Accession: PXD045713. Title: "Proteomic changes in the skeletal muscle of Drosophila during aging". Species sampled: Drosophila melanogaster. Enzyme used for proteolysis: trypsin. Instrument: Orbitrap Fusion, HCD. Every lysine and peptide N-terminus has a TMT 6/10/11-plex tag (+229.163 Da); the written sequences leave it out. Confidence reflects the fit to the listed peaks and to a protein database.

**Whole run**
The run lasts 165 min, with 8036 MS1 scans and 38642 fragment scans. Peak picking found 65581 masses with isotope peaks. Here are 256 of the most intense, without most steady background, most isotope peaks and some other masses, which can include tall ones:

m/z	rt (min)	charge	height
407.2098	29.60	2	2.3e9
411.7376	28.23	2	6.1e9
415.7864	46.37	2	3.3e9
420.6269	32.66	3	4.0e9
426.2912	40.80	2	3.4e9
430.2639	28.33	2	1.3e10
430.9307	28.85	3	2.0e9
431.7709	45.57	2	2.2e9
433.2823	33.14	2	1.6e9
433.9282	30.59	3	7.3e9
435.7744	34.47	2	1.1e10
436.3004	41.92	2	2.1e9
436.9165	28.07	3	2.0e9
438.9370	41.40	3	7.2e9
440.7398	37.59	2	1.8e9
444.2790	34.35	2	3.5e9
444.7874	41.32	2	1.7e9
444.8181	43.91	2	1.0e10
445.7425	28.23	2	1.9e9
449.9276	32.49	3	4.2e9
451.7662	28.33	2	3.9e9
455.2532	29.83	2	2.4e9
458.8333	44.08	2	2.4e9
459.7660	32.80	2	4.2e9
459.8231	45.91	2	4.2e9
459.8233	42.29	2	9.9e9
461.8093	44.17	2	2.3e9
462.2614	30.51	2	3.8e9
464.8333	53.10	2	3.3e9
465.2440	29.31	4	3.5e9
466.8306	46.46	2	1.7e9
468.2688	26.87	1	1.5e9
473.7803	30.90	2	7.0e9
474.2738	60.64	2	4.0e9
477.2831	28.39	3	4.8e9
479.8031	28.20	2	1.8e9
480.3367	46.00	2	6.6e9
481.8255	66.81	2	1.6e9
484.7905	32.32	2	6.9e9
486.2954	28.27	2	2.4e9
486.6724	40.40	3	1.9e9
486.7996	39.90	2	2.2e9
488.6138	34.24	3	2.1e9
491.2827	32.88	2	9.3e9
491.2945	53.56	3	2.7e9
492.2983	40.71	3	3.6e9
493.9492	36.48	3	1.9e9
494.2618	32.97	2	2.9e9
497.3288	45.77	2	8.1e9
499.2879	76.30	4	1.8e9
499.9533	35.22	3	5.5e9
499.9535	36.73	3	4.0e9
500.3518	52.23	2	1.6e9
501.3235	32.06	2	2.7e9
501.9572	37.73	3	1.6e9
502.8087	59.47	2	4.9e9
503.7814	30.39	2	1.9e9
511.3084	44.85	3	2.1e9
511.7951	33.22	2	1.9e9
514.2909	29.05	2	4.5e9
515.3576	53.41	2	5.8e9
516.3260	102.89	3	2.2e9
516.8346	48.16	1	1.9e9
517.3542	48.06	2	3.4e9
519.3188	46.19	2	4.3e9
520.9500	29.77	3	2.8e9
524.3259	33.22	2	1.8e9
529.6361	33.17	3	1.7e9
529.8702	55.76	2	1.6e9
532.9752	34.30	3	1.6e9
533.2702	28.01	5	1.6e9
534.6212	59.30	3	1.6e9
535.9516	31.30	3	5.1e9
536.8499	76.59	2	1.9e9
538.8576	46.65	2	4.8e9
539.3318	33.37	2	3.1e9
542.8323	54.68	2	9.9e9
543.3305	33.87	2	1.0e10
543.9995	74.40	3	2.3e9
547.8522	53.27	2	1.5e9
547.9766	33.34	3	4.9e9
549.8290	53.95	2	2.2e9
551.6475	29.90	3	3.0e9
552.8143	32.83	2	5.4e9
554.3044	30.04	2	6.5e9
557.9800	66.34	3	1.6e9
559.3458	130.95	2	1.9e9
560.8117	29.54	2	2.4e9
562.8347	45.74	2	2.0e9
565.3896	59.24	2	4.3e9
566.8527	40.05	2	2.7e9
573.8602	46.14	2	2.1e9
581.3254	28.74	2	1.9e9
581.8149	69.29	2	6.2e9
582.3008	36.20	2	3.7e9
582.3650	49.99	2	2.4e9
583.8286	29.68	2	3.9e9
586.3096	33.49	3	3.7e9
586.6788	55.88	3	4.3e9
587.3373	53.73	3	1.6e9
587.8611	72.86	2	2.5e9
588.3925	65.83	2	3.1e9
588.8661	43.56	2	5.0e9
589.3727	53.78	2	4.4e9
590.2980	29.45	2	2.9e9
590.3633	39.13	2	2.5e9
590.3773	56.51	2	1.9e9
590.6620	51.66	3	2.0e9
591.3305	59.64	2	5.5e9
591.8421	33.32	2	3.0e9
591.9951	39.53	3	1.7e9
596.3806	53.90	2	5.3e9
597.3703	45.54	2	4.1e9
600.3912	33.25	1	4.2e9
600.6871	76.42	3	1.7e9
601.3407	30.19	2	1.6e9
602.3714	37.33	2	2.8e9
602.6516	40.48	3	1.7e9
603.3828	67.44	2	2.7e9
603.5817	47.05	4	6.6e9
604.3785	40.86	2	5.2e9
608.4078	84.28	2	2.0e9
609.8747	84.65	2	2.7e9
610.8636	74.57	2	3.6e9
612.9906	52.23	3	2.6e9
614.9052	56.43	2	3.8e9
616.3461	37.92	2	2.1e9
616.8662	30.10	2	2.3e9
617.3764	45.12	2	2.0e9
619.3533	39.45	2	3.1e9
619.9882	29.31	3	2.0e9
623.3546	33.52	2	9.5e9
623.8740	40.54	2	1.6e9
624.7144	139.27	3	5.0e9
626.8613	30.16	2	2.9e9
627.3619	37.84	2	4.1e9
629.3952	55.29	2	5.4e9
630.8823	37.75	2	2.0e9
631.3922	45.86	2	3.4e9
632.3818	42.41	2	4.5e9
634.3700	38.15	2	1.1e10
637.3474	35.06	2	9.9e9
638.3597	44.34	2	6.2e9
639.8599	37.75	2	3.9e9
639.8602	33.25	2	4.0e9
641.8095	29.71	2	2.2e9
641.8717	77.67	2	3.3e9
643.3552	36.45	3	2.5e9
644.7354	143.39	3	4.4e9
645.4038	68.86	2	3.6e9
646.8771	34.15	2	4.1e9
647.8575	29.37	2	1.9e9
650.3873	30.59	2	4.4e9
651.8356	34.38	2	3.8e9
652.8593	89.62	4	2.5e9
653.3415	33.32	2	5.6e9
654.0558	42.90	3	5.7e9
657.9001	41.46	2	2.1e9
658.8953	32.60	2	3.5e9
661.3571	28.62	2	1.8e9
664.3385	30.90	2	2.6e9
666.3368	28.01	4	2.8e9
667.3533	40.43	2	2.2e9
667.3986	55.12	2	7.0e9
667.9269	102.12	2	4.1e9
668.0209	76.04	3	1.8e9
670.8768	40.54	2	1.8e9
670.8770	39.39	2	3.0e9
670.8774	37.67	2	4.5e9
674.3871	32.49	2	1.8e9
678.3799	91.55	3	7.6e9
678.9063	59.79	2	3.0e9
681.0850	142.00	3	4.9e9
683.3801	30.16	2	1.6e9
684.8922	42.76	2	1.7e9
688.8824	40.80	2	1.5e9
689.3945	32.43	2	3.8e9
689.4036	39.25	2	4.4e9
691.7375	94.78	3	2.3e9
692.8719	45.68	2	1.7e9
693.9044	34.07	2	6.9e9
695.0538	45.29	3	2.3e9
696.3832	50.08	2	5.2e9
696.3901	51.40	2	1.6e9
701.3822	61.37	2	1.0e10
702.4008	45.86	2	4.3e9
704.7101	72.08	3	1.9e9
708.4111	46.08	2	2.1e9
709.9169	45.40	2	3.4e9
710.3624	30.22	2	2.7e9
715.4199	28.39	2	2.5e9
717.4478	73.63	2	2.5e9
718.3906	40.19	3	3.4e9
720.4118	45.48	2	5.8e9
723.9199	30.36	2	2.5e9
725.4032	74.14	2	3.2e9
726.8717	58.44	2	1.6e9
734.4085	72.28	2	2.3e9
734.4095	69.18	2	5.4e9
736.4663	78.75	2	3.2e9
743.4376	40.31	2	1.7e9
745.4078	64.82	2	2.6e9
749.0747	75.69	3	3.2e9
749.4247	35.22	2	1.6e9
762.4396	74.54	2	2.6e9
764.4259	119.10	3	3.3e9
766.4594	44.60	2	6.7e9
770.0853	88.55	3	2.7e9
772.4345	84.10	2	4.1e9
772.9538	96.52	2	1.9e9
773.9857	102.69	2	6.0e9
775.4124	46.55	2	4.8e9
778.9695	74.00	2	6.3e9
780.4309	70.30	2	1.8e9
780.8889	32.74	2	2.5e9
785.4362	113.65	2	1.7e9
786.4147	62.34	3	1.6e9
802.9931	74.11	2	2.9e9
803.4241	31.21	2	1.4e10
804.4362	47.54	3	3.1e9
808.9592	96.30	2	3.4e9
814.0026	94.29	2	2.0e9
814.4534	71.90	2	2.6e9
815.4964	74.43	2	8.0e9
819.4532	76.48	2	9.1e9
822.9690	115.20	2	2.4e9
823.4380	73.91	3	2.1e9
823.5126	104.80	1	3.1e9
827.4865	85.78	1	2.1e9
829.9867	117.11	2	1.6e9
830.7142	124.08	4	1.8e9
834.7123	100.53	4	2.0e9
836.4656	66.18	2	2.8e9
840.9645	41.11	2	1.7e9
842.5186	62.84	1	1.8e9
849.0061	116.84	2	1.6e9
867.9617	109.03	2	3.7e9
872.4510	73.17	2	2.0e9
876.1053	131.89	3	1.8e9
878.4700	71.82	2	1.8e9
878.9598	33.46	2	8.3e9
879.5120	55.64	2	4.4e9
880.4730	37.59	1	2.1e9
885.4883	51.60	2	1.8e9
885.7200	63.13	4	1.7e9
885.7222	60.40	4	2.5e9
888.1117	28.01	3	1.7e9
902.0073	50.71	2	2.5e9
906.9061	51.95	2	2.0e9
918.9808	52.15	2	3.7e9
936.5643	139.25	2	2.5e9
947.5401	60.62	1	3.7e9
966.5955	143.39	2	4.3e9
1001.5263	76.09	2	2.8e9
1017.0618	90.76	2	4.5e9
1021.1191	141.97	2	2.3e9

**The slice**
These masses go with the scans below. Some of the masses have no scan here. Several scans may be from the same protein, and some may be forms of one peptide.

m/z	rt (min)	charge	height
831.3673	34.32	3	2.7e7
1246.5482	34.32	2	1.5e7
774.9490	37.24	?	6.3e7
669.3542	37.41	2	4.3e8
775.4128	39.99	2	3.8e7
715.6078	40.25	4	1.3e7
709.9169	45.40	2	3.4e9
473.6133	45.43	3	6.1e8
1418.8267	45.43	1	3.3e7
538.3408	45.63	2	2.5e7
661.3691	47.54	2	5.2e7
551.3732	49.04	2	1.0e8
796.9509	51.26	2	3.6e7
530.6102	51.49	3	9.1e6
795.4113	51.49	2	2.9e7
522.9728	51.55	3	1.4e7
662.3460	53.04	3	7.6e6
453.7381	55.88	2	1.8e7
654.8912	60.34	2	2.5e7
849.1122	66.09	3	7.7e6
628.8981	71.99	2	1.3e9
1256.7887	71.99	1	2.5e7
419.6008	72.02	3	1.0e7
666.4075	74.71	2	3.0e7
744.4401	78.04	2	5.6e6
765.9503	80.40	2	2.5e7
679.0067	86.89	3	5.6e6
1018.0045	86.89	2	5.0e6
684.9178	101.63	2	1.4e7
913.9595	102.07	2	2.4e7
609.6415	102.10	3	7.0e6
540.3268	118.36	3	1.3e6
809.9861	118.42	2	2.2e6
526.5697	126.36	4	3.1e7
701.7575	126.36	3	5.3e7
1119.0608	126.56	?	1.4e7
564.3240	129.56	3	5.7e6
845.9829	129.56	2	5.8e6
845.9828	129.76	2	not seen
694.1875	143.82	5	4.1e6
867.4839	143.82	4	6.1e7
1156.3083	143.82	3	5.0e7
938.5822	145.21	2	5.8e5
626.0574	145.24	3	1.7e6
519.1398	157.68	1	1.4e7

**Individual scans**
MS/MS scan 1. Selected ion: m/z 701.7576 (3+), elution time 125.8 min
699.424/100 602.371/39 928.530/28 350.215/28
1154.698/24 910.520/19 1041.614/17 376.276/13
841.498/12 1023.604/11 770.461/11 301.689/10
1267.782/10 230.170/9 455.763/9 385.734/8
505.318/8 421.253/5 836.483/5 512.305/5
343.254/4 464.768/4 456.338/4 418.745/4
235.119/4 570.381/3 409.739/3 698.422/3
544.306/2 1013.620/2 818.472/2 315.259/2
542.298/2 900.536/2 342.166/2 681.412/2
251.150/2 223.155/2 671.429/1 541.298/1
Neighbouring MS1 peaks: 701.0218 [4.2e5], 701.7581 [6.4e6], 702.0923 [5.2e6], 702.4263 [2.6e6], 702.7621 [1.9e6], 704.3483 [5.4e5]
Peaks accounted for: y1 at 376.276, y2 at 505.318, y3 at 602.371, y3^2 at 301.689, y4^2 at 350.215, y5 at 836.483, y5^2 at 418.745, b1 at 343.254, b2 at 456.338, b3 at 570.381, b4 at 699.424, b5 at 770.461, b6 at 841.498, b7 at 928.530, b8 at 1041.614, b9 at 1154.698, b10 at 1267.782, y5-18 at 818.472, y5-18^2 at 409.739, b4-18 at 681.412, b7-18 at 910.520, b8-18 at 1023.604, a1 at 315.259, a4 at 671.429, a7 at 900.536, a8 at 1013.620, int(LH-28) at 223.155, int(HP) at 235.119, int(LH) at 251.150, intact tag at 230.170
Possible peptides:
* LLNEAASILLHPPEK	0.99

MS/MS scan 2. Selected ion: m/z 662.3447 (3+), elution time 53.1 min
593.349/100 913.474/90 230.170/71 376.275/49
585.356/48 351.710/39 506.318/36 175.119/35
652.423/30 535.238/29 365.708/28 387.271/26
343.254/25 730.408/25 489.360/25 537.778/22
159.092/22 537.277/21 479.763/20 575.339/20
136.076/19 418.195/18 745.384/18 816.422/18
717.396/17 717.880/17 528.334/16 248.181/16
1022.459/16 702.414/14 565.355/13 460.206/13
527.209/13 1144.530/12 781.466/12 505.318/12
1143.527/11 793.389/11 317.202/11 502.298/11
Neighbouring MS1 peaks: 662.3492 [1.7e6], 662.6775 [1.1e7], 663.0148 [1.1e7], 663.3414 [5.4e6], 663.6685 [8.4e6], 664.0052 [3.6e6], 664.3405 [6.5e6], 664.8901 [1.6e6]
Peaks accounted for: y1 at 175.119, y13^2 at 793.389, b3 at 528.334, b4 at 585.356, imm. Y at 136.076, intact tag at 230.170
Possible peptides:
* GLQGPLTDEELYQHR	0.90

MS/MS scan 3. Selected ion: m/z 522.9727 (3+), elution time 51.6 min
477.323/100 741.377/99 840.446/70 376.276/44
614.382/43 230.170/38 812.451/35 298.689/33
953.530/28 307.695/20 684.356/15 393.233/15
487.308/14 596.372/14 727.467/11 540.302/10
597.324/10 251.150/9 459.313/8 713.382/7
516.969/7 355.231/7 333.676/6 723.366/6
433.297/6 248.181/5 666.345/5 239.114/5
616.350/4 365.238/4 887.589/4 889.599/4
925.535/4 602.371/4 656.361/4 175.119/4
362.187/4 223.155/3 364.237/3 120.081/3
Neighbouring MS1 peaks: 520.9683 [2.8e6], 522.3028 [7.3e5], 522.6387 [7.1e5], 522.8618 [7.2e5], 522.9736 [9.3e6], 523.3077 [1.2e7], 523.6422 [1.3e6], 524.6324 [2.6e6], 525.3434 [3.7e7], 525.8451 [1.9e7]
Peaks accounted for: y1 at 376.276, y2 at 477.323, y3 at 614.382, y3^2 at 307.695, y4 at 727.467, y4^2 at 364.237, b1 at 393.233, b2 at 540.302, b3 at 597.324, b4 at 684.356, b5 at 741.377, b6 at 840.446, b7 at 953.530, y2-18 at 459.313, y3-18 at 596.372, y3-18^2 at 298.689, y4-18^2 at 355.231, b4-18 at 666.345, b5-18 at 723.366, a1 at 365.238, a4 at 656.361, a5 at 713.382, a6 at 812.451, a7 at 925.535, precursor-18^3 at 516.969, int(LH-28) at 223.155, int(HT) at 239.114, int(LH) at 251.150, imm. F at 120.081, intact tag at 230.170
Possible peptides:
* YFGSGVLHTK	0.99

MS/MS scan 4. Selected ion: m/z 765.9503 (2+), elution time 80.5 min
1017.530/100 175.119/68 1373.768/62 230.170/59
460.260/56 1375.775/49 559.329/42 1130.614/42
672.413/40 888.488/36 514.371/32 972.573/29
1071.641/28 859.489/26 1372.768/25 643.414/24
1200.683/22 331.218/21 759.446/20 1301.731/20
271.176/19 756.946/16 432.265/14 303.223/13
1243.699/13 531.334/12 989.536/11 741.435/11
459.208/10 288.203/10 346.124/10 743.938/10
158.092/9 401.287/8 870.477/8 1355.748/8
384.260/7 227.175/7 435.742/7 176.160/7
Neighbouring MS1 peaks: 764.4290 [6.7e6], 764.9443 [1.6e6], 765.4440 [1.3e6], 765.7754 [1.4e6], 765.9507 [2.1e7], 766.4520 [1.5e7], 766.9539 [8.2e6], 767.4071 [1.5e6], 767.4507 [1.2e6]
Peaks accounted for: y1 at 175.119, y2 at 288.203, y3 at 401.287, y4 at 514.371, y5 at 643.414, y7 at 859.489, y8 at 972.573, y9 at 1071.641, y10 at 1200.683, b1 at 331.218, b2 at 460.260, b3 at 559.329, b4 at 672.413, b5 at 759.446, b6 at 888.488, b7 at 1017.530, b8 at 1130.614, b9 at 1243.699, y1-17 at 158.092, y2-17 at 271.176, y3-17 at 384.260, b5-18 at 741.435, b6-18 at 870.477, a1 at 303.223, a2 at 432.265, a3 at 531.334, a7 at 989.536, precursor-18^2 at 756.946, int(II) at 227.175, int(SEE) at 346.124, int(LSEE) at 459.208, intact tag at 230.170
Possible peptides:
* TEVLSEEIILR	0.99

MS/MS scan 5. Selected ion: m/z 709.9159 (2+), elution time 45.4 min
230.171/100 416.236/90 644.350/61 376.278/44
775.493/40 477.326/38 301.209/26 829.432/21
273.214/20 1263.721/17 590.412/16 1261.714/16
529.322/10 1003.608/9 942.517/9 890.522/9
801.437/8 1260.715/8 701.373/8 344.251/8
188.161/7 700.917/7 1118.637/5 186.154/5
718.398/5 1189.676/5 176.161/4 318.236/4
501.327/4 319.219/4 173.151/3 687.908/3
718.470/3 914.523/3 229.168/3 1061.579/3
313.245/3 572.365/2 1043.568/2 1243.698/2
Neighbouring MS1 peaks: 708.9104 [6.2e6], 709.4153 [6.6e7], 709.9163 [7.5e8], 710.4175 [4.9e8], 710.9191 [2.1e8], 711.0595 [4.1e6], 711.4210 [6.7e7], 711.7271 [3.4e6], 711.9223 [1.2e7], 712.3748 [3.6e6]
Peaks accounted for: y1 at 376.278, y2 at 477.326, y3 at 590.412, y4 at 718.470, y5 at 775.493, y6 at 890.522, y7 at 1003.608, y8 at 1118.637, b1 at 301.209, b2 at 416.236, b3 at 529.322, b4 at 644.350, b5 at 701.373, b6 at 829.432, b7 at 942.517, b8 at 1043.568, a1 at 273.214, a3 at 501.327, a6 at 801.437, a7 at 914.523, precursor-18^2 at 700.917, intact tag at 230.171
Possible peptides:
* ADLDGQLTK	0.99

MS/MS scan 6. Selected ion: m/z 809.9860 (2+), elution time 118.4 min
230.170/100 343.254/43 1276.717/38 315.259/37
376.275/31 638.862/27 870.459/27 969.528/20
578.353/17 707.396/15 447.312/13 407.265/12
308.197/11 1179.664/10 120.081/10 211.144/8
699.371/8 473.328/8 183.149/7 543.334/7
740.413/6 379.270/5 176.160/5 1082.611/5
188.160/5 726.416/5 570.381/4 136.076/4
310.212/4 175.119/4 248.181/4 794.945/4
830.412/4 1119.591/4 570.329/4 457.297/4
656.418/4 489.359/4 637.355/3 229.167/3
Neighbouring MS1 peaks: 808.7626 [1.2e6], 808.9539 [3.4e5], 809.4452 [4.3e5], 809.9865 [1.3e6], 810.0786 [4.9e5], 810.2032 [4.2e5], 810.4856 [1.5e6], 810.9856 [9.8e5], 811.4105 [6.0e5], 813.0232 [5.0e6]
Peaks accounted for: y1 at 376.275, y2 at 447.312, y3 at 578.353, y4 at 707.396, y5 at 870.459, y6 at 969.528, y7 at 1082.611, y8 at 1179.664, y9 at 1276.717, y9^2 at 638.862, b1 at 343.254, a1 at 315.259, int(PI-28) at 183.149, int(PI) at 211.144, int(PPI) at 308.197, int(PIV) at 310.212, int(PPIV) at 407.265, int(PPIVY) at 570.329, int(PPIVYE) at 699.371, imm. Y at 136.076, intact tag at 230.170
Possible peptides:
* IPPIVYEMAK	0.99

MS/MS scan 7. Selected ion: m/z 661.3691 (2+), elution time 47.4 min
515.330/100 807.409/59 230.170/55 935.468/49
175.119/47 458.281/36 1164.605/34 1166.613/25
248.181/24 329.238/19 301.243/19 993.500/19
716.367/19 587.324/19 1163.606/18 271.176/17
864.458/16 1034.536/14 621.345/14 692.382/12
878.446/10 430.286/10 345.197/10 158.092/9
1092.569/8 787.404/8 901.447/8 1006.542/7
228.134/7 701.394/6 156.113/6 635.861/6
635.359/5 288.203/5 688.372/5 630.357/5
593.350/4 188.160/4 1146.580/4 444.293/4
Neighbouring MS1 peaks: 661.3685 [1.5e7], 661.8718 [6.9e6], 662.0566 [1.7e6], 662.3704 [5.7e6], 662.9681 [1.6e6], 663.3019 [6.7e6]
Peaks accounted for: y1 at 175.119, y2 at 288.203, y4 at 444.293, y5 at 515.330, y6 at 630.357, y7 at 701.394, y8 at 864.458, y9 at 993.500, b1 at 329.238, b2 at 458.281, b3 at 621.345, b4 at 692.382, b5 at 807.409, b6 at 878.446, b7 at 935.468, b8 at 1034.536, y1-17 at 158.092, y2-17 at 271.176, a1 at 301.243, a2 at 430.286, a3 at 593.350, a8 at 1006.542, int(AGV) at 228.134, intact tag at 230.170
Possible peptides:
* VEYADAGVLR	0.99

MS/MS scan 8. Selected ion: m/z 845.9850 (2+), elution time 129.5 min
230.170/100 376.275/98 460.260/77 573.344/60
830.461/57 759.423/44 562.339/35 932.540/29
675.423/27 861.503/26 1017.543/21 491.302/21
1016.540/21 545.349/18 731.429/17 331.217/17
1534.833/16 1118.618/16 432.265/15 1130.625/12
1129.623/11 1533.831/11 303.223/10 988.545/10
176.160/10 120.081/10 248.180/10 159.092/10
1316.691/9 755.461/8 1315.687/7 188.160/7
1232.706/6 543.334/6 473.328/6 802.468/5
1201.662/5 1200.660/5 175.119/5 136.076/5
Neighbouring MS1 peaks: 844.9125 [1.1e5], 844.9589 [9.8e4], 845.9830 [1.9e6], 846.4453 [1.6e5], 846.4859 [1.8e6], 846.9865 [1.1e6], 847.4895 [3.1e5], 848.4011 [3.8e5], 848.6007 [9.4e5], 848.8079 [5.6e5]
Peaks accounted for: y1 at 376.275, y2 at 491.302, y3 at 562.339, y4 at 675.423, y5 at 861.503, y6 at 932.540, y7 at 1118.618, b1 at 331.217, b2 at 460.260, b3 at 573.344, b4 at 759.423, b5 at 830.461, b6 at 1016.540, b7 at 1129.623, b8 at 1200.660, b9 at 1315.687, a1 at 303.223, a2 at 432.265, a3 at 545.349, a4 at 731.429, a5 at 802.468, a6 at 988.545, imm. W at 159.092, intact tag at 230.170, b6 13C at 1017.543, b7 13C at 1130.625, b8 13C at 1201.662, b9 13C at 1316.691
Possible peptides:
* TELWAWLADK	0.99

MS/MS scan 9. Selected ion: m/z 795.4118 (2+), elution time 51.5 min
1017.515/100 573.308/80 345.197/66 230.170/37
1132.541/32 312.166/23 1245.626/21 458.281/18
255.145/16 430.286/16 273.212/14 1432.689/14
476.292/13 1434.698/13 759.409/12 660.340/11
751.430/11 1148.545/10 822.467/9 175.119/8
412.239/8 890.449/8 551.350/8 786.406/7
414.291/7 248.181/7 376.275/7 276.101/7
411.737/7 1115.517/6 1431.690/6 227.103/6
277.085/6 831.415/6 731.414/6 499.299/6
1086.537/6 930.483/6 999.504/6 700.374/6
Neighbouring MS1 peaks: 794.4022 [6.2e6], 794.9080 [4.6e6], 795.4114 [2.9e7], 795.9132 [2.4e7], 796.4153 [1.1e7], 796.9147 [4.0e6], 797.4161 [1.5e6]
Peaks accounted for: y1 at 175.119, y5 at 499.299, y7 at 700.374, y8 at 831.415, y9 at 930.483, y10 at 1017.515, y11 at 1132.541, y12 at 1245.626, b1 at 345.197, b2 at 458.281, b3 at 573.308, b4 at 660.340, b5 at 759.409, b6 at 890.449, b9 at 1148.545, y2-17 at 255.145, y3-17 at 312.166, y10-18 at 999.504, y11-17 at 1115.517, a2 at 430.286, a5 at 731.414, precursor-18^2 at 786.406, intact tag at 230.170
Possible peptides:
* DIDSVMSNGLGPR	0.99

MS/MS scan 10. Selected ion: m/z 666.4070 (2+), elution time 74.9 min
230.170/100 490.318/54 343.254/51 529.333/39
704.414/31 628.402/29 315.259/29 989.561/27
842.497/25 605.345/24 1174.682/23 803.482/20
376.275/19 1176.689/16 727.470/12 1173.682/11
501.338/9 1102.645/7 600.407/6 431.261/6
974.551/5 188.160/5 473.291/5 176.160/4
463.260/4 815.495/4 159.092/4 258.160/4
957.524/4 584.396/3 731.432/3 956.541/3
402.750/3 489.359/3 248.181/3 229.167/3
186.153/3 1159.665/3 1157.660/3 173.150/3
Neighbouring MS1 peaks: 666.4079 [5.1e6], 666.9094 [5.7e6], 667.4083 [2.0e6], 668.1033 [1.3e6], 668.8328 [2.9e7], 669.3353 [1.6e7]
Peaks accounted for: y1 at 376.275, y2 at 490.318, y3 at 605.345, y4 at 704.414, y5 at 803.482, y6 at 989.561, b1 at 343.254, b2 at 529.333, b3 at 628.402, b4 at 727.470, b5 at 842.497, b6 at 956.541, y2-17 at 473.291, a1 at 315.259, a2 at 501.338, a3 at 600.407, imm. W at 159.092, intact tag at 230.170
Possible peptides:
* LWVVDNK	0.99

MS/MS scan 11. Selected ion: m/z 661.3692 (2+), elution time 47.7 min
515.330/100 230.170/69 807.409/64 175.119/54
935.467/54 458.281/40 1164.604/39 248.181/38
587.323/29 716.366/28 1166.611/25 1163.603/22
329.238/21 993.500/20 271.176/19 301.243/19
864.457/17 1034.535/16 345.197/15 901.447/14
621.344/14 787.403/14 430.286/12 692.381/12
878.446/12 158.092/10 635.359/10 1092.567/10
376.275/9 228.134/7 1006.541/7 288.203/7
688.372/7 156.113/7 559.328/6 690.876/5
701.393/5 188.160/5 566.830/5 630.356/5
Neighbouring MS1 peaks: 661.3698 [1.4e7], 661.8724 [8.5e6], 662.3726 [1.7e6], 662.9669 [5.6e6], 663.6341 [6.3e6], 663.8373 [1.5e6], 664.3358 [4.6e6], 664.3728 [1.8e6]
The same precursor as scan 7 and at about the same time. Shared peaks include that scan's b8, y1, y2, y5, y6, y7, y8 and y9.
Peaks accounted for: y1 at 175.119, y2 at 288.203, y5 at 515.330, y6 at 630.356, y7 at 701.393, y8 at 864.457, y9 at 993.500, b1 at 329.238, b2 at 458.281, b3 at 621.344, b4 at 692.381, b5 at 807.409, b6 at 878.446, b7 at 935.467, b8 at 1034.535, y1-17 at 158.092, y2-17 at 271.176, a1 at 301.243, a2 at 430.286, a8 at 1006.541, int(AGV) at 228.134, intact tag at 230.170
Possible peptides:
* VEYADAGVLR	0.99

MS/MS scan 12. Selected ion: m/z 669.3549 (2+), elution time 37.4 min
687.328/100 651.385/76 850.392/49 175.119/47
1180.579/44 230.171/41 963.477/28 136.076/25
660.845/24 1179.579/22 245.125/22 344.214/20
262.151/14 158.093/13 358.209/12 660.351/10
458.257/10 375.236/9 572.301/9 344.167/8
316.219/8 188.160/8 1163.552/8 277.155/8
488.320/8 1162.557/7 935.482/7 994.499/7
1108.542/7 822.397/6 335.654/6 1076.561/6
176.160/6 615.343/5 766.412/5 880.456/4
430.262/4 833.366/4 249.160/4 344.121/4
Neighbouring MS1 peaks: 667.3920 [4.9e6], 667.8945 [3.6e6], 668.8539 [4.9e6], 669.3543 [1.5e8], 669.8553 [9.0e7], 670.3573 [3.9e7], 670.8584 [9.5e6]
Peaks accounted for: y1 at 175.119, y2 at 262.151, y3 at 375.236, y4 at 488.320, y5 at 651.385, y6 at 766.412, y7 at 880.456, y8 at 994.499, b1 at 344.214, b2 at 458.257, b3 at 572.301, b4 at 687.328, b5 at 850.392, b6 at 963.477, b7 at 1076.561, y1-17 at 158.093, y2-17 at 245.125, y3-17 at 358.209, b5-17 at 833.366, a1 at 316.219, a2 at 430.262, a5 at 822.397, a6 at 935.482, precursor-18^2 at 660.351, precursor-17^2 at 660.845, int(YL-28) at 249.160, int(YL) at 277.155, int(NND) at 344.121, imm. Y at 136.076, intact tag at 230.171
Possible peptides:
* NNNDYLLSR	0.99

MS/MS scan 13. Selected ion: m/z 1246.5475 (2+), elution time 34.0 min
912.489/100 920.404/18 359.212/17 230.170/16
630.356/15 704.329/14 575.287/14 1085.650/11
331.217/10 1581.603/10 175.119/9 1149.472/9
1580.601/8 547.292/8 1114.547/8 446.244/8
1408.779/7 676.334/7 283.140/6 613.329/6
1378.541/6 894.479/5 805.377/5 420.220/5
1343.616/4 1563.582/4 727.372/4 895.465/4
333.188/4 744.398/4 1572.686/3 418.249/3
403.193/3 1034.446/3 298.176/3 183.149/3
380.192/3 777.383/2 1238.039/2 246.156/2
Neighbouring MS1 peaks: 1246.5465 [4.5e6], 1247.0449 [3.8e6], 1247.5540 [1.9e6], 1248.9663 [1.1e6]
Peaks accounted for: y1 at 175.119, y2 at 246.156, y3 at 333.188, y4 at 420.220, y6 at 630.356, y7 at 744.398, y9 at 912.489, y11 at 1114.547, y13 at 1343.616, y15 at 1572.686, b1 at 359.212, b2 at 446.244, b3 at 575.287, b4 at 704.329, b5 at 805.377, b6 at 920.404, b7 at 1034.446, b8 at 1149.472, b10 at 1378.541, b12 at 1580.601, y4-17 at 403.193, y6-17 at 613.329, y7-17 at 727.372, y9-18 at 894.479, y9-17 at 895.465, b12-17 at 1563.582, a1 at 331.217, a2 at 418.249, a3 at 547.292, a4 at 676.334, a5 at 777.383, precursor-17^2 at 1238.039, int(PAN) at 283.140, int(PLS) at 298.176, int(PANP) at 380.192, intact tag at 230.170, b12 13C at 1581.603
Possible peptides:
* ESEETDNDNDSDPANPLSSAR	0.99

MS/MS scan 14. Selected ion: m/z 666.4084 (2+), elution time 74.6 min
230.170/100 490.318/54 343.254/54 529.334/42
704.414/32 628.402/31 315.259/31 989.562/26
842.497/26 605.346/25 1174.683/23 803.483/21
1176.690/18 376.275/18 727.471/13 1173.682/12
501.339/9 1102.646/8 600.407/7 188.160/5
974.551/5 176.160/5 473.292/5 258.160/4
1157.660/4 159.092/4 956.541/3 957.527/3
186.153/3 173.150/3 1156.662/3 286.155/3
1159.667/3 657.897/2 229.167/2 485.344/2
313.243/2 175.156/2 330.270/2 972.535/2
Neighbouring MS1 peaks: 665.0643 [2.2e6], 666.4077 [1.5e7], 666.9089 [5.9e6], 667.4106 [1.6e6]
The same precursor as scan 10 and at about the same time. Recurring here: that scan's b5, b6, y1, y2, y3, y4, y5 and y6.
Peaks accounted for: y1 at 376.275, y2 at 490.318, y3 at 605.346, y4 at 704.414, y5 at 803.483, y6 at 989.562, b1 at 343.254, b2 at 529.334, b3 at 628.402, b4 at 727.471, b5 at 842.497, b6 at 956.541, y2-17 at 473.292, y6-17 at 972.535, a1 at 315.259, a2 at 501.339, a3 at 600.407, precursor-17^2 at 657.897, int(WV-28) at 258.160, int(WV) at 286.155, imm. W at 159.092, intact tag at 230.170
Possible peptides:
* LWVVDNK	0.99

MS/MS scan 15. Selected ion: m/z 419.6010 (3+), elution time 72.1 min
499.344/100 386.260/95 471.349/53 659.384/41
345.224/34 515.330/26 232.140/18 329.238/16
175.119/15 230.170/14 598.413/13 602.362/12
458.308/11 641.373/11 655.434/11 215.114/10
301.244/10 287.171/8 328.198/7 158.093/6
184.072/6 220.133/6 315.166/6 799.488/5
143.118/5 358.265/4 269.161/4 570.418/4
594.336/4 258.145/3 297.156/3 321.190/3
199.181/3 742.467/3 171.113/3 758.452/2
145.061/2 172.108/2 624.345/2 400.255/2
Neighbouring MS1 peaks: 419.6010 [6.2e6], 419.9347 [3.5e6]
Peaks accounted for: y1 at 175.119, y2 at 232.140, y3 at 345.224, y4 at 458.308, y5 at 515.330, y6 at 602.362, y7 at 659.384, y8 at 758.452, b1 at 329.238, b2 at 386.260, b3 at 499.344, b4 at 598.413, b5 at 655.434, b6 at 742.467, b7 at 799.488, y1-17 at 158.093, y2-17 at 215.114, y3-17 at 328.198, y7-18 at 641.373, y7-18^2 at 321.190, a1 at 301.244, a2 at 358.265, a3 at 471.349, a4 at 570.418, int(GI-28) at 143.118, int(GS) at 145.061, int(GI) at 171.113, int(SGL) at 258.145, int(GSGL) at 315.166, intact tag at 230.170
Possible peptides:
* VGIVGSGLIGR	0.99

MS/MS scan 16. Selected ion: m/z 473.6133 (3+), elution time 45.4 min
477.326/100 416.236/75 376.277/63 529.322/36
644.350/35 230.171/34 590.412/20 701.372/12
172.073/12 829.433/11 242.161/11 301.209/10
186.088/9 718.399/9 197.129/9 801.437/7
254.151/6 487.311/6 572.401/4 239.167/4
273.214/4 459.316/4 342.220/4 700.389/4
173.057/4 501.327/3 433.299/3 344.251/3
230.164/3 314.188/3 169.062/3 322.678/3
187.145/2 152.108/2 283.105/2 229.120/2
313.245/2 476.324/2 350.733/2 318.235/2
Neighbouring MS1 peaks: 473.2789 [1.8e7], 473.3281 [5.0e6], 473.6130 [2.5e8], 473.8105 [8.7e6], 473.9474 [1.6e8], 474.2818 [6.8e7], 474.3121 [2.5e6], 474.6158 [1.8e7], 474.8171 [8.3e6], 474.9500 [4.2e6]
Same neutral mass as scan 5, in a different charge state and at about the same time. The peaks in common include that scan's b2, b3, b4, b5, b6, y1, y2 and y3.
Peaks accounted for: y1 at 376.277, y2 at 477.326, y2^2 at 239.167, y3 at 590.412, b1 at 301.209, b2 at 416.236, b3 at 529.322, b4 at 644.350, b5 at 701.372, b6 at 829.433, y2-18 at 459.316, y2-18^2 at 230.164, y3-18 at 572.401, y4-18^2 at 350.733, a1 at 273.214, a3 at 501.327, a6 at 801.437, int(DG) at 173.057, int(GQ) at 186.088, int(DL) at 229.120, intact tag at 230.171
Possible peptides:
* ADLDGQLTK	0.99

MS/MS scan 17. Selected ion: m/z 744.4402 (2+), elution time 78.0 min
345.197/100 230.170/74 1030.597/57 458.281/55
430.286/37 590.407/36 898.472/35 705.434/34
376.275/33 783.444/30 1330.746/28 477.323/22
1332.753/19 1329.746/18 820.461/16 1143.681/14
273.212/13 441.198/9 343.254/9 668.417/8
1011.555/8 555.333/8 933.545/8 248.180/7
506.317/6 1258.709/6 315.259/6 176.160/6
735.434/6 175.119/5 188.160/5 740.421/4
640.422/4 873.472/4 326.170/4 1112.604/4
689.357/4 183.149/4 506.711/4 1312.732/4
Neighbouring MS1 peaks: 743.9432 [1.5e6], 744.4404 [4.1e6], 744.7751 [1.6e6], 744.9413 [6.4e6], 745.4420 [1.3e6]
Peaks accounted for: y1 at 376.275, y2 at 477.323, y3 at 590.407, y4 at 705.434, y5 at 820.461, y6 at 933.545, y7 at 1030.597, y8 at 1143.681, b1 at 345.197, b2 at 458.281, b3 at 555.333, b4 at 668.417, b5 at 783.444, b6 at 898.472, b7 at 1011.555, b8 at 1112.604, a2 at 430.286, a4 at 640.422, precursor-18^2 at 735.434, int(PLD) at 326.170, int(PLDD) at 441.198, intact tag at 230.170
Possible peptides:
* DLPLDDLTK	0.99

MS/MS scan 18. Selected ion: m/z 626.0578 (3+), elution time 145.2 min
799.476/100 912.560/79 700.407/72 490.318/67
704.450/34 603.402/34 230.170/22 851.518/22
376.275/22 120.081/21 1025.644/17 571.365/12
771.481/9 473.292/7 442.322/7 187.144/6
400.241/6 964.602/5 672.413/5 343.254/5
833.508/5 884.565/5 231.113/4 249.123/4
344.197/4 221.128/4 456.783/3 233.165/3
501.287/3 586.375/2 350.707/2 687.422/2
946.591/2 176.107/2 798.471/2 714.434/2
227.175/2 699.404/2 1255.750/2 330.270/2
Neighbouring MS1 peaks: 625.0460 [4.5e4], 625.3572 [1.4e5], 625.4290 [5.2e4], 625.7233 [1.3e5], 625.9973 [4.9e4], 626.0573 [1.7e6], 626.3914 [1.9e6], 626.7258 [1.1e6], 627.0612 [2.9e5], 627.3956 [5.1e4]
Peaks accounted for: y1 at 376.275, y2 at 490.318, y3 at 603.402, y4 at 704.450, y5 at 851.518, y6 at 964.602, b1 at 343.254, b2 at 442.322, b3 at 571.365, b4 at 700.407, b5 at 799.476, b6 at 912.560, b7 at 1025.644, y2-17 at 473.292, y3-17 at 586.375, y4-17 at 687.422, y5-18 at 833.508, y6-18 at 946.591, b9-18 at 1255.750, a4 at 672.413, a5 at 771.481, a6 at 884.565, int(FT-28) at 221.128, int(LL) at 227.175, int(FT-18) at 231.113, int(FT) at 249.123, imm. F at 120.081, intact tag at 230.170
Possible peptides:
* LVEEVLLFTLNK	0.99

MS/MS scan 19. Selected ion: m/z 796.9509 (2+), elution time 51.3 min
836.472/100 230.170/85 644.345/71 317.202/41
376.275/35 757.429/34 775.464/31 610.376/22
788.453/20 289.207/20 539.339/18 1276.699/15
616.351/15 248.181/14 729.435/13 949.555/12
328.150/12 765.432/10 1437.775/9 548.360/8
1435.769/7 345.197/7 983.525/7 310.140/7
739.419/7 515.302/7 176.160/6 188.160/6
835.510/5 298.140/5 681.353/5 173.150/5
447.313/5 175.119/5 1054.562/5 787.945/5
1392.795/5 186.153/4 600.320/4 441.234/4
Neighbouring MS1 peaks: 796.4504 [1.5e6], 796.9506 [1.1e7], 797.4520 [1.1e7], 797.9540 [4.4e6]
Peaks accounted for: y1 at 376.275, y2 at 539.339, y3 at 610.376, y4 at 739.419, y5 at 836.472, y6 at 949.555, y9 at 1276.699, b1 at 317.202, b3 at 515.302, b4 at 644.345, b5 at 757.429, b7 at 983.525, b8 at 1054.562, a1 at 289.207, a4 at 616.351, a5 at 729.435, precursor-18^2 at 787.945, int(PEA) at 298.140, int(PTE-18) at 310.140, int(PTE) at 328.150, int(PTEI) at 441.234, intact tag at 230.170
Possible peptides:
* SPTEIPEAYK	0.99

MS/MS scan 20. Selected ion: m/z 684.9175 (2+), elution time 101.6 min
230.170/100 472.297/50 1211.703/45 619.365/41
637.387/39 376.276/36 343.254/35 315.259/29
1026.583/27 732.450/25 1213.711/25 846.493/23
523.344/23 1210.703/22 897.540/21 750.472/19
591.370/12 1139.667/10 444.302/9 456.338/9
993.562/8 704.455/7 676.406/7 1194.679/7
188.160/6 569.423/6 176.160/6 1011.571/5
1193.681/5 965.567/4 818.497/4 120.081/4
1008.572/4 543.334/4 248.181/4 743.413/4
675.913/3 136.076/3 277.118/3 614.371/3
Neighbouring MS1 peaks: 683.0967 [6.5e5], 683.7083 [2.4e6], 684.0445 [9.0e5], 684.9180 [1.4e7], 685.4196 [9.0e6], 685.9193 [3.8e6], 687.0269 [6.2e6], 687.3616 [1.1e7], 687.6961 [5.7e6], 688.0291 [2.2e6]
Peaks accounted for: y1 at 376.276, y2 at 523.344, y3 at 637.387, y4 at 750.472, y5 at 897.540, y6 at 1026.583, b1 at 343.254, b2 at 472.297, b3 at 619.365, b4 at 732.450, b5 at 846.493, b6 at 993.562, y6-18 at 1008.572, a1 at 315.259, a2 at 444.302, a3 at 591.370, a4 at 704.455, a5 at 818.497, a6 at 965.567, precursor-18^2 at 675.913, precursor-17^2 at 676.406, int(EF) at 277.118, imm. F at 120.081, intact tag at 230.170
Possible peptides:
* IEFINFK	0.99

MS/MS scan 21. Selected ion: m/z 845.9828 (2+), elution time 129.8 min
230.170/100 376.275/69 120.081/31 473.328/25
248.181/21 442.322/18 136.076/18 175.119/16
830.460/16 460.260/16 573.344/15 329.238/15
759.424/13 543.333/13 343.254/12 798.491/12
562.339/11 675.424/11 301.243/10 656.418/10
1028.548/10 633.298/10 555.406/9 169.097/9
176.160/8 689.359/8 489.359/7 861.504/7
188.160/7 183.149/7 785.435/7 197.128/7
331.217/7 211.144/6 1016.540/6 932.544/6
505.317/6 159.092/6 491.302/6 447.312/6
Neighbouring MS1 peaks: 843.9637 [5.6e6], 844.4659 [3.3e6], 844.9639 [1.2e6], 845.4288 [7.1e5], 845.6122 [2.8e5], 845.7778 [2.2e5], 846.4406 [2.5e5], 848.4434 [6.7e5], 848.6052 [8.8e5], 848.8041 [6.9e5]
The same precursor as scan 8 and at about the same time. Shared peaks include scan 8's b5, b6, y1, y2, y3, y4, y5 and y6.
Peaks accounted for: y1 at 376.275, y2 at 491.302, y3 at 562.339, y4 at 675.424, y5 at 861.504, y6 at 932.544, b1 at 331.217, b2 at 460.260, b3 at 573.344, b4 at 759.424, b5 at 830.460, b6 at 1016.540, imm. W at 159.092, intact tag at 230.170
Possible peptides:
* TELWAWLADK	0.99

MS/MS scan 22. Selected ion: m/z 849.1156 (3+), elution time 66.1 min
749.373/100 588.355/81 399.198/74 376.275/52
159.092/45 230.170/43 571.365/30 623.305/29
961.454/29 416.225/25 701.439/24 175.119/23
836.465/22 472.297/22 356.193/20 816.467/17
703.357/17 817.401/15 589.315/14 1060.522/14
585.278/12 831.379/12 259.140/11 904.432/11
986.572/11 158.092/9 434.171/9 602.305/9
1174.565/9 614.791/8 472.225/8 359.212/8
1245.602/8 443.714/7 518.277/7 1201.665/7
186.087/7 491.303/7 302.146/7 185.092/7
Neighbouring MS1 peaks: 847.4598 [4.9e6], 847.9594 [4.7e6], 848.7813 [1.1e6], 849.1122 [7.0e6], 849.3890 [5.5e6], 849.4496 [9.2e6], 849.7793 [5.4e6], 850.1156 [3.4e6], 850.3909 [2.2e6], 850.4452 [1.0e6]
Peaks accounted for: y1 at 376.275, y2 at 491.303, y3 at 588.355, y4 at 701.439, y5 at 816.467, y7 at 986.572, y10 at 1201.665, b4 at 518.277, b5 at 589.315, b6 at 703.357, b7 at 817.401, b8 at 904.432, b9 at 961.454, b10 at 1060.522, b11 at 1174.565, b12 at 1245.602, int(GAG) at 186.087, intact tag at 230.170
Possible peptides:
* SGSGANNSGVNAVSGAGLDLPDK	0.99

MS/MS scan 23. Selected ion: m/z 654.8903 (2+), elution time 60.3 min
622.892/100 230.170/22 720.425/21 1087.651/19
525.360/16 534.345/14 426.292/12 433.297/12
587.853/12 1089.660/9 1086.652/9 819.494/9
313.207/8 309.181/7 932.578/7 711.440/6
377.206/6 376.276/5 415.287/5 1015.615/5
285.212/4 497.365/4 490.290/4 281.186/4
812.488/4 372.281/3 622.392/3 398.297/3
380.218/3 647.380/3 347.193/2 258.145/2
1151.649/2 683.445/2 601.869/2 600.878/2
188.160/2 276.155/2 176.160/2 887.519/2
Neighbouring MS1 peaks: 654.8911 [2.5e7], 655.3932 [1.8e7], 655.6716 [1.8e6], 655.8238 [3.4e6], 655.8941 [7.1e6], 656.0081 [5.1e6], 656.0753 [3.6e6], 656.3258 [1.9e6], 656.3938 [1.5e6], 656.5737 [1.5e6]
Peaks accounted for: y1 at 376.276, y2 at 433.297, y3 at 534.345, y4 at 720.425, y5 at 819.494, y6 at 932.578, b1 at 377.206, b2 at 490.290, y2-18 at 415.287, b2-64 at 426.292, b3-64 at 525.360, b4-64 at 711.440, b5-64 at 812.488, precursor-64^2 at 622.892, intact tag at 230.170
Possible peptides:
* M[+15.9949]LVWTGK	0.99

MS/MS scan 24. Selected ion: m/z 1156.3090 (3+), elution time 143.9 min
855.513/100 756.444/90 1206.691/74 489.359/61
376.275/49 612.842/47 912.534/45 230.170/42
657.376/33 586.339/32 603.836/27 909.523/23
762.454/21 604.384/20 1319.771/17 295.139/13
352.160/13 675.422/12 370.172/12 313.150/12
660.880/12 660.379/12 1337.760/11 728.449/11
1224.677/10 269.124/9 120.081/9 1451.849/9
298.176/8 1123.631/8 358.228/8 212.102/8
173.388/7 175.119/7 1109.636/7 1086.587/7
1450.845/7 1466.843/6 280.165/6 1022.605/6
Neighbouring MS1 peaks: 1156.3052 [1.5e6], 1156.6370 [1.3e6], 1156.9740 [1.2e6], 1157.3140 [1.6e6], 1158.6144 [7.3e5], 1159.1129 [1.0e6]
Peaks accounted for: y1 at 376.275, y2 at 489.359, y3 at 604.384, y4 at 675.422, y5 at 762.454, y6 at 909.523, y7 at 1022.605, y8 at 1109.636, y9 at 1206.691, y10 at 1319.771, y11 at 1466.843, b1 at 358.228, b3 at 586.339, b4 at 657.376, b5 at 756.444, b6 at 855.513, b7 at 912.534, b9 at 1123.631, b10 at 1224.677, b11 at 1337.760, b12 at 1450.845, a5 at 728.449, int(PN) at 212.102, int(GPN) at 269.124, int(LPS-18) at 280.165, int(PNT-18) at 295.139, int(LPS) at 298.176, int(PNT) at 313.150, int(GPNT) at 370.172, imm. F at 120.081, intact tag at 230.170, b12 13C at 1451.849
Possible peptides:
* QLDAVVGPNTILSSSTSTFLPSLFSADLK	0.99

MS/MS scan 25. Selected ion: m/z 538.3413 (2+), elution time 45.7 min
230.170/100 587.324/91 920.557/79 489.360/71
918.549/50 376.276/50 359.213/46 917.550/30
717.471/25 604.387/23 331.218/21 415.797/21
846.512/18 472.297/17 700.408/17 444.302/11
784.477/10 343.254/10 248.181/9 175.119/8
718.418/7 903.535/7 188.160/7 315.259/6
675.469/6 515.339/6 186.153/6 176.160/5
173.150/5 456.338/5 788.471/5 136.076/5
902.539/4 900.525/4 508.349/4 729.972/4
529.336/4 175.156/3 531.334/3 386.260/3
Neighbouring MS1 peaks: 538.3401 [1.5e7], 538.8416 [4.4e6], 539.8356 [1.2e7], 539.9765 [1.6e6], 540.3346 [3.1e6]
Peaks accounted for: y1 at 175.119, b1 at 331.218, b2 at 444.302, b3 at 531.334, b6 at 788.471, precursor-18^2 at 529.336, intact tag at 230.170
Possible peptides:
* TLSVTGIR	0.65

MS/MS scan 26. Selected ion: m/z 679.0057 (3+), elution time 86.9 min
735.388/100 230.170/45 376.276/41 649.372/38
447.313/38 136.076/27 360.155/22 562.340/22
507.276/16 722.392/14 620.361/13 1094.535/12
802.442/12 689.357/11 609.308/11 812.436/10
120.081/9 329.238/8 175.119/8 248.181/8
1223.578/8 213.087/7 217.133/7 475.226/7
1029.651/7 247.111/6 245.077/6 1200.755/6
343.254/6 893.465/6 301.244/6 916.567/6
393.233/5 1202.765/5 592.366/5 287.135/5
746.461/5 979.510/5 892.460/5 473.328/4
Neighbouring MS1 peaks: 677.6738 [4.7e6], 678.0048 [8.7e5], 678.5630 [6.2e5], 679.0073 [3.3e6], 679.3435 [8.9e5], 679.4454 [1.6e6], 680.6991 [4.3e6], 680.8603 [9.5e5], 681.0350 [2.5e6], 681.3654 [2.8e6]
Peaks accounted for: y1 at 376.276, y2 at 447.313, y3 at 562.340, y4 at 649.372, y5 at 812.436, b1 at 393.233, b2 at 507.276, b3 at 620.361, b4 at 735.388, b6 at 979.510, b7 at 1094.535, b8 at 1223.578, a3 at 592.366, int(DP) at 213.087, int(DE) at 245.077, int(DPF) at 360.155, imm. F at 120.081, imm. Y at 136.076, intact tag at 230.170
Possible peptides:
* YNLDPFDEYSDAK	0.99

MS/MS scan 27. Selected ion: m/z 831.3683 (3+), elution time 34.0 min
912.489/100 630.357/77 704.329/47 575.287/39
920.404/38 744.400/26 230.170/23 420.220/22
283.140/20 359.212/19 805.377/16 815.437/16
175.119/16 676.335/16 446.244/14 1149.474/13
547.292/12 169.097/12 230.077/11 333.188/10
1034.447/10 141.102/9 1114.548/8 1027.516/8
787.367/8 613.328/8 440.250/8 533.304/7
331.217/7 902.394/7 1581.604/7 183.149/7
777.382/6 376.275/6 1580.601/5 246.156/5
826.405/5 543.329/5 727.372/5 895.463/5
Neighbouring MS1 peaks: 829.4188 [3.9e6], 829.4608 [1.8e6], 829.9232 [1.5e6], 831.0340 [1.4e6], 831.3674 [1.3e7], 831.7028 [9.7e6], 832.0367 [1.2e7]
Same neutral mass as scan 13, at another charge and at about the same time. Shared peaks include scan 13's y1, y2, y3, y4, y6, y7, y9 and y11.
Peaks accounted for: y1 at 175.119, y2 at 246.156, y3 at 333.188, y4 at 420.220, y5 at 533.304, y6 at 630.357, y7 at 744.400, y8 at 815.437, y9 at 912.489, y10 at 1027.516, y11 at 1114.548, b1 at 359.212, b2 at 446.244, b3 at 575.287, b4 at 704.329, b5 at 805.377, b6 at 920.404, b7 at 1034.447, b8 at 1149.474, b12 at 1580.601, y6-17 at 613.328, y7-17 at 727.372, y9-17 at 895.463, b5-18 at 787.367, b6-18 at 902.394, a1 at 331.217, a3 at 547.292, a4 at 676.335, a5 at 777.382, int(PA-28) at 141.102, int(PA) at 169.097, int(DN) at 230.077, int(PAN) at 283.140, intact tag at 230.170, b12 13C at 1581.604
Possible peptides:
* ESEETDNDNDSDPANPLSSAR	0.99

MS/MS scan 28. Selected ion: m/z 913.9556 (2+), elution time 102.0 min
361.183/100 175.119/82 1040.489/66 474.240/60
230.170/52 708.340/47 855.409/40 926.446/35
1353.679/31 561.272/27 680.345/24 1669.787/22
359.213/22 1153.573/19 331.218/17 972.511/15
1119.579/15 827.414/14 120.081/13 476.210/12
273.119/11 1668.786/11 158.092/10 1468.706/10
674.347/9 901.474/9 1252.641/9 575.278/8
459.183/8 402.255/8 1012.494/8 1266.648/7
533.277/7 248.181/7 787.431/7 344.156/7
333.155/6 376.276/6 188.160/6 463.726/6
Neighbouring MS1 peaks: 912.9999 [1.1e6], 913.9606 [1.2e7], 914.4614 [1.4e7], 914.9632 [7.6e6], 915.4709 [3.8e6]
Peaks accounted for: y1 at 175.119, y3 at 361.183, y4 at 476.210, y5 at 575.278, y6 at 674.347, y7 at 787.431, y8 at 901.474, y9 at 972.511, y10 at 1119.579, y11 at 1266.648, y12 at 1353.679, y13 at 1468.706, b1 at 359.213, b2 at 474.240, b3 at 561.272, b4 at 708.340, b5 at 855.409, b6 at 926.446, b7 at 1040.489, b8 at 1153.573, b9 at 1252.641, y1-17 at 158.092, y2-17 at 273.119, y3-17 at 344.156, y4-17 at 459.183, a1 at 331.218, a3 at 533.277, a4 at 680.345, a5 at 827.414, a7 at 1012.494, int(FAN) at 333.155, imm. F at 120.081, intact tag at 230.170
Possible peptides:
* EDSFFANIVVDADR	0.99

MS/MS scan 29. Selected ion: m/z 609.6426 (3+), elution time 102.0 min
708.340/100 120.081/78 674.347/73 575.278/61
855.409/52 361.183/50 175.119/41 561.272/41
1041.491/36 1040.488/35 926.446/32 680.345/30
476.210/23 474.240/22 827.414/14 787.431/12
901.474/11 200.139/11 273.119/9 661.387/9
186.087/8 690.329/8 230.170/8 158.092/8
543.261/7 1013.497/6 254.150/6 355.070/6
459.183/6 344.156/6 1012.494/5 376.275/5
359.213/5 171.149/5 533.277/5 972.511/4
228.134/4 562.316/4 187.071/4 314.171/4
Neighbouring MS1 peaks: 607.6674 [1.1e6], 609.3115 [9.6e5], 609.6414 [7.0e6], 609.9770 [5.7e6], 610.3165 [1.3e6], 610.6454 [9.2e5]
The same neutral mass as scan 28, in a different charge state and at about the same time. The peaks in common include scan 28's y1, y3, y4, y5, y6, y7, y8 and y9.
Peaks accounted for: y1 at 175.119, y3 at 361.183, y4 at 476.210, y5 at 575.278, y6 at 674.347, y7 at 787.431, y8 at 901.474, y9 at 972.511, b1 at 359.213, b2 at 474.240, b3 at 561.272, b4 at 708.340, b5 at 855.409, b6 at 926.446, b7 at 1040.488, y1-17 at 158.092, y2-17 at 273.119, y3-17 at 344.156, y4-17 at 459.183, b3-18 at 543.261, b4-18 at 690.329, a3 at 533.277, a4 at 680.345, a5 at 827.414, a7 at 1012.494, int(AN) at 186.087, int(DA) at 187.071, int(NI-28) at 200.139, int(NI) at 228.134, int(VVD) at 314.171, imm. F at 120.081, intact tag at 230.170, a7 13C at 1013.497, b7 13C at 1041.491
Possible peptides:
* EDSFFANIVVDADR	0.99

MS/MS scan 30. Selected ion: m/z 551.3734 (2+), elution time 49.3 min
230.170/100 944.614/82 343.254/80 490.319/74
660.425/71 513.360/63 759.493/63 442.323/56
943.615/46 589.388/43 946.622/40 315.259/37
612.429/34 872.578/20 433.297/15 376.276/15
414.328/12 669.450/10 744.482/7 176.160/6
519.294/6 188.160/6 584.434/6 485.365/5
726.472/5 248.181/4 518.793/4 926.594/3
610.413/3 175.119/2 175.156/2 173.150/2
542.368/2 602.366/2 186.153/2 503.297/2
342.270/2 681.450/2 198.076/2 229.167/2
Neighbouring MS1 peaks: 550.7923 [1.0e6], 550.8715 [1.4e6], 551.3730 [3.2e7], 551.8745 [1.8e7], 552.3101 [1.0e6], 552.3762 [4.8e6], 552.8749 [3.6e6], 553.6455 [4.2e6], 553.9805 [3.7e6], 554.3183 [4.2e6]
Peaks accounted for: y1 at 376.276, y2 at 433.297, y3 at 490.319, y4 at 589.388, y5 at 660.425, y6 at 759.493, b1 at 343.254, b2 at 442.323, b3 at 513.360, b4 at 612.429, b5 at 669.450, b6 at 726.472, a1 at 315.259, a2 at 414.328, a3 at 485.365, a4 at 584.434, precursor-18^2 at 542.368, intact tag at 230.170
Possible peptides:
* LVAVGGK	0.99

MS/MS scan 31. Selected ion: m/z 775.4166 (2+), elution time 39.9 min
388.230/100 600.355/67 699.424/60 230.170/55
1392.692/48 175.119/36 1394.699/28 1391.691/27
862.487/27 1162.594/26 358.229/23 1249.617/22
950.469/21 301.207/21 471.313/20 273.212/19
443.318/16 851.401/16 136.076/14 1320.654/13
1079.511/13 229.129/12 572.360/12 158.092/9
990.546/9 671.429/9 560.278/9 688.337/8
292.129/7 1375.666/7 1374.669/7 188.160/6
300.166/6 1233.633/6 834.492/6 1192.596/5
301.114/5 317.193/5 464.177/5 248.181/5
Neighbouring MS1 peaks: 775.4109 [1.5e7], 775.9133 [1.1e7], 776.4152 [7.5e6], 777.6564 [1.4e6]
Peaks accounted for: y1 at 175.119, y3 at 317.193, y4 at 388.230, y6 at 560.278, y7 at 688.337, y8 at 851.401, y9 at 950.469, y10 at 1079.511, y11 at 1192.596, y12 at 1249.617, b1 at 301.207, b2 at 358.229, b3 at 471.313, b4 at 600.355, b5 at 699.424, b6 at 862.487, b7 at 990.546, b9 at 1162.594, b10 at 1233.633, y1-17 at 158.092, y2-17 at 229.129, y3-17 at 300.166, a1 at 273.212, a3 at 443.318, a4 at 572.360, a5 at 671.429, a6 at 834.492, int(YQ) at 292.129, int(QGD) at 301.114, int(YQGD) at 464.177, imm. Y at 136.076, intact tag at 230.170
Possible peptides:
* AGLEVYQGDAAAR	0.90

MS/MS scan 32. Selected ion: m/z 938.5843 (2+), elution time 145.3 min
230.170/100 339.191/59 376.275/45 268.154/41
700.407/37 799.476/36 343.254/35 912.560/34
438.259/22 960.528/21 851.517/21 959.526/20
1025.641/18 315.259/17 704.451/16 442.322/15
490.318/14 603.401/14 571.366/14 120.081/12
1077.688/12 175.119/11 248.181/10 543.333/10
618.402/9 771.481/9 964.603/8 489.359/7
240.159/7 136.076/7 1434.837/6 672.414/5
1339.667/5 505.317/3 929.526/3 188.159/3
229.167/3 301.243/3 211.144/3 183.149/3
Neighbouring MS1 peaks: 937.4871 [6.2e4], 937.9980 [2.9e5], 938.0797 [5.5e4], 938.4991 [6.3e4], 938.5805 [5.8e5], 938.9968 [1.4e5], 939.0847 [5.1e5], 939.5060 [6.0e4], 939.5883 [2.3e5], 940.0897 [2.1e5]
Same neutral mass as scan 18, in a different charge state and at about the same time. Shared peaks include scan 18's b6, b7, y1, y2, y3, y4, y5 and y6.
Peaks accounted for: y1 at 376.275, y2 at 490.318, y3 at 603.401, y4 at 704.451, y5 at 851.517, y6 at 964.603, y7 at 1077.688, y10 at 1434.837, b1 at 343.254, b2 at 442.322, b3 at 571.366, b4 at 700.407, b5 at 799.476, b6 at 912.560, b7 at 1025.641, a1 at 315.259, a4 at 672.414, a5 at 771.481, imm. F at 120.081, intact tag at 230.170
Possible peptides:
* LVEEVLLFTLNK	0.99

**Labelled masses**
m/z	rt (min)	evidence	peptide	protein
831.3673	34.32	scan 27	ESEETDNDNDSDPANPLSSAR	Gyg
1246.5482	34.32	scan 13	ESEETDNDNDSDPANPLSSAR	Gyg
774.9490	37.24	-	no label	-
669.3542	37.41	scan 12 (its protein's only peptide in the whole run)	NNNDYLLSR	IP04046p (Q4V4H7) (rests on one peptide)
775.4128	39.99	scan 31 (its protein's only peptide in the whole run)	AGLEVYQGDAAAR	UBX domain-containing protein 4 (Q9Y114) (rests on one peptide)
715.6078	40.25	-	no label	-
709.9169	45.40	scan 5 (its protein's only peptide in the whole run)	ADLDGQLTK	Trx2 (rests on one peptide)
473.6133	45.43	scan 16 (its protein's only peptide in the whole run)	ADLDGQLTK	Trx2 (rests on one peptide)
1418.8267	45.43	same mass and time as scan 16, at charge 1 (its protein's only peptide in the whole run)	ADLDGQLTK	Trx2 (rests on one peptide)
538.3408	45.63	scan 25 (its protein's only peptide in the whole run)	TLSVTGIR (uncertain)	babos, if the peptide is right (rests on one peptide)
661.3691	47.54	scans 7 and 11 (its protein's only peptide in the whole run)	VEYADAGVLR	Ctl1 (rests on one peptide)
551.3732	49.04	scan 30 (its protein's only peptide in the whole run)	LVAVGGK	Gk1 (rests on one peptide)
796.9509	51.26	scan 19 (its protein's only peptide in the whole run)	SPTEIPEAYK	GM09012p (Q9VYF0) (rests on one peptide)
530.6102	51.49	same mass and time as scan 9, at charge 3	DIDSVMSNGLGPR	Had1
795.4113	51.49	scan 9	DIDSVMSNGLGPR	Had1
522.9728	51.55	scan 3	YFGSGVLHTK	Pld3
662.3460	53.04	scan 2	GLQGPLTDEELYQHR	rdog
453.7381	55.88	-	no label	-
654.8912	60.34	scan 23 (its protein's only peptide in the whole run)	M[+15.9949]LVWTGK	CG9231 (rests on one peptide)
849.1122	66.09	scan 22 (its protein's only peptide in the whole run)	SGSGANNSGVNAVSGAGLDLPDK	LD21662p (Q9VSW7) (rests on one peptide)
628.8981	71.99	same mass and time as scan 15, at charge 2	VGIVGSGLIGR	Had1
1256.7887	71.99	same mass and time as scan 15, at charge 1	VGIVGSGLIGR	Had1
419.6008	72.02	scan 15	VGIVGSGLIGR	Had1
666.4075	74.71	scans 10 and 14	LWVVDNK	Pld3
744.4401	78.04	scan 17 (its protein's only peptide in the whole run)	DLPLDDLTK	SKI3 (rests on one peptide)
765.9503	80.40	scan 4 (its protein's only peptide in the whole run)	TEVLSEEIILR	kra (rests on one peptide)
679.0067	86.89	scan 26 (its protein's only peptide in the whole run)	YNLDPFDEYSDAK	Mrp5 (rests on one peptide)
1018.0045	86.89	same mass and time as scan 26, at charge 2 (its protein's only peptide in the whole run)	YNLDPFDEYSDAK	Mrp5 (rests on one peptide)
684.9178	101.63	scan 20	IEFINFK	rdog
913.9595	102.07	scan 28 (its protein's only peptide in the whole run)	EDSFFANIVVDADR	yellow-c (rests on one peptide)
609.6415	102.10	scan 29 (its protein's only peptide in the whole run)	EDSFFANIVVDADR	yellow-c (rests on one peptide)
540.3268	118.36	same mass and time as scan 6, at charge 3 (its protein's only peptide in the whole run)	IPPIVYEMAK	Brat1 (rests on one peptide)
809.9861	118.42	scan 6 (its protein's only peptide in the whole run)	IPPIVYEMAK	Brat1 (rests on one peptide)
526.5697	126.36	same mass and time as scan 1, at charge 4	LLNEAASILLHPPEK	Gyg
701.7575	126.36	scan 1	LLNEAASILLHPPEK	Gyg
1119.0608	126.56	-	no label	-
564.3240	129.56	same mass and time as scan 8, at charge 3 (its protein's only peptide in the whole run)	TELWAWLADK	msps (rests on one peptide)
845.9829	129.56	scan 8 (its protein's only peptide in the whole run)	TELWAWLADK	msps (rests on one peptide)
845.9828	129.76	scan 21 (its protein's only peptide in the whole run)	TELWAWLADK	msps (rests on one peptide)
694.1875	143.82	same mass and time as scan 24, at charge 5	QLDAVVGPNTILSSSTSTFLPSLFSADLK	Had1
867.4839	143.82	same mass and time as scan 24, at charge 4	QLDAVVGPNTILSSSTSTFLPSLFSADLK	Had1
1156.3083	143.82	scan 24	QLDAVVGPNTILSSSTSTFLPSLFSADLK	Had1
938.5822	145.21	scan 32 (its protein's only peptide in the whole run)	LVEEVLLFTLNK	Ube4A (rests on one peptide)
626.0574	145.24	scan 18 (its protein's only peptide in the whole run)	LVEEVLLFTLNK	Ube4A (rests on one peptide)
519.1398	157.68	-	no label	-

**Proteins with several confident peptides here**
- Scans 1, 13 and 27: 2 peptides of glycogenin glucosyltransferase (Gyg, A0A0B4LFW5). These scans cover residues 561-596 of its 699 residues.
- Scans 2 and 20: 2 peptides of LD17001p (rdog, Q961D3). These scans cover residues 36-50 and 1098-1104 of its 1374 residues.
- Scans 3, 10 and 14: 2 peptides of GM01519p (Pld3, Q9VIF2). These scans cover residues 206-222 of its 494 residues.
- Scans 9, 15 and 24: 3 peptides of L-gulonate 3-dehydrogenase (Had1, Q9VXI1). These scans cover residues 8-18, 107-135 and 218-230 of its 315 residues.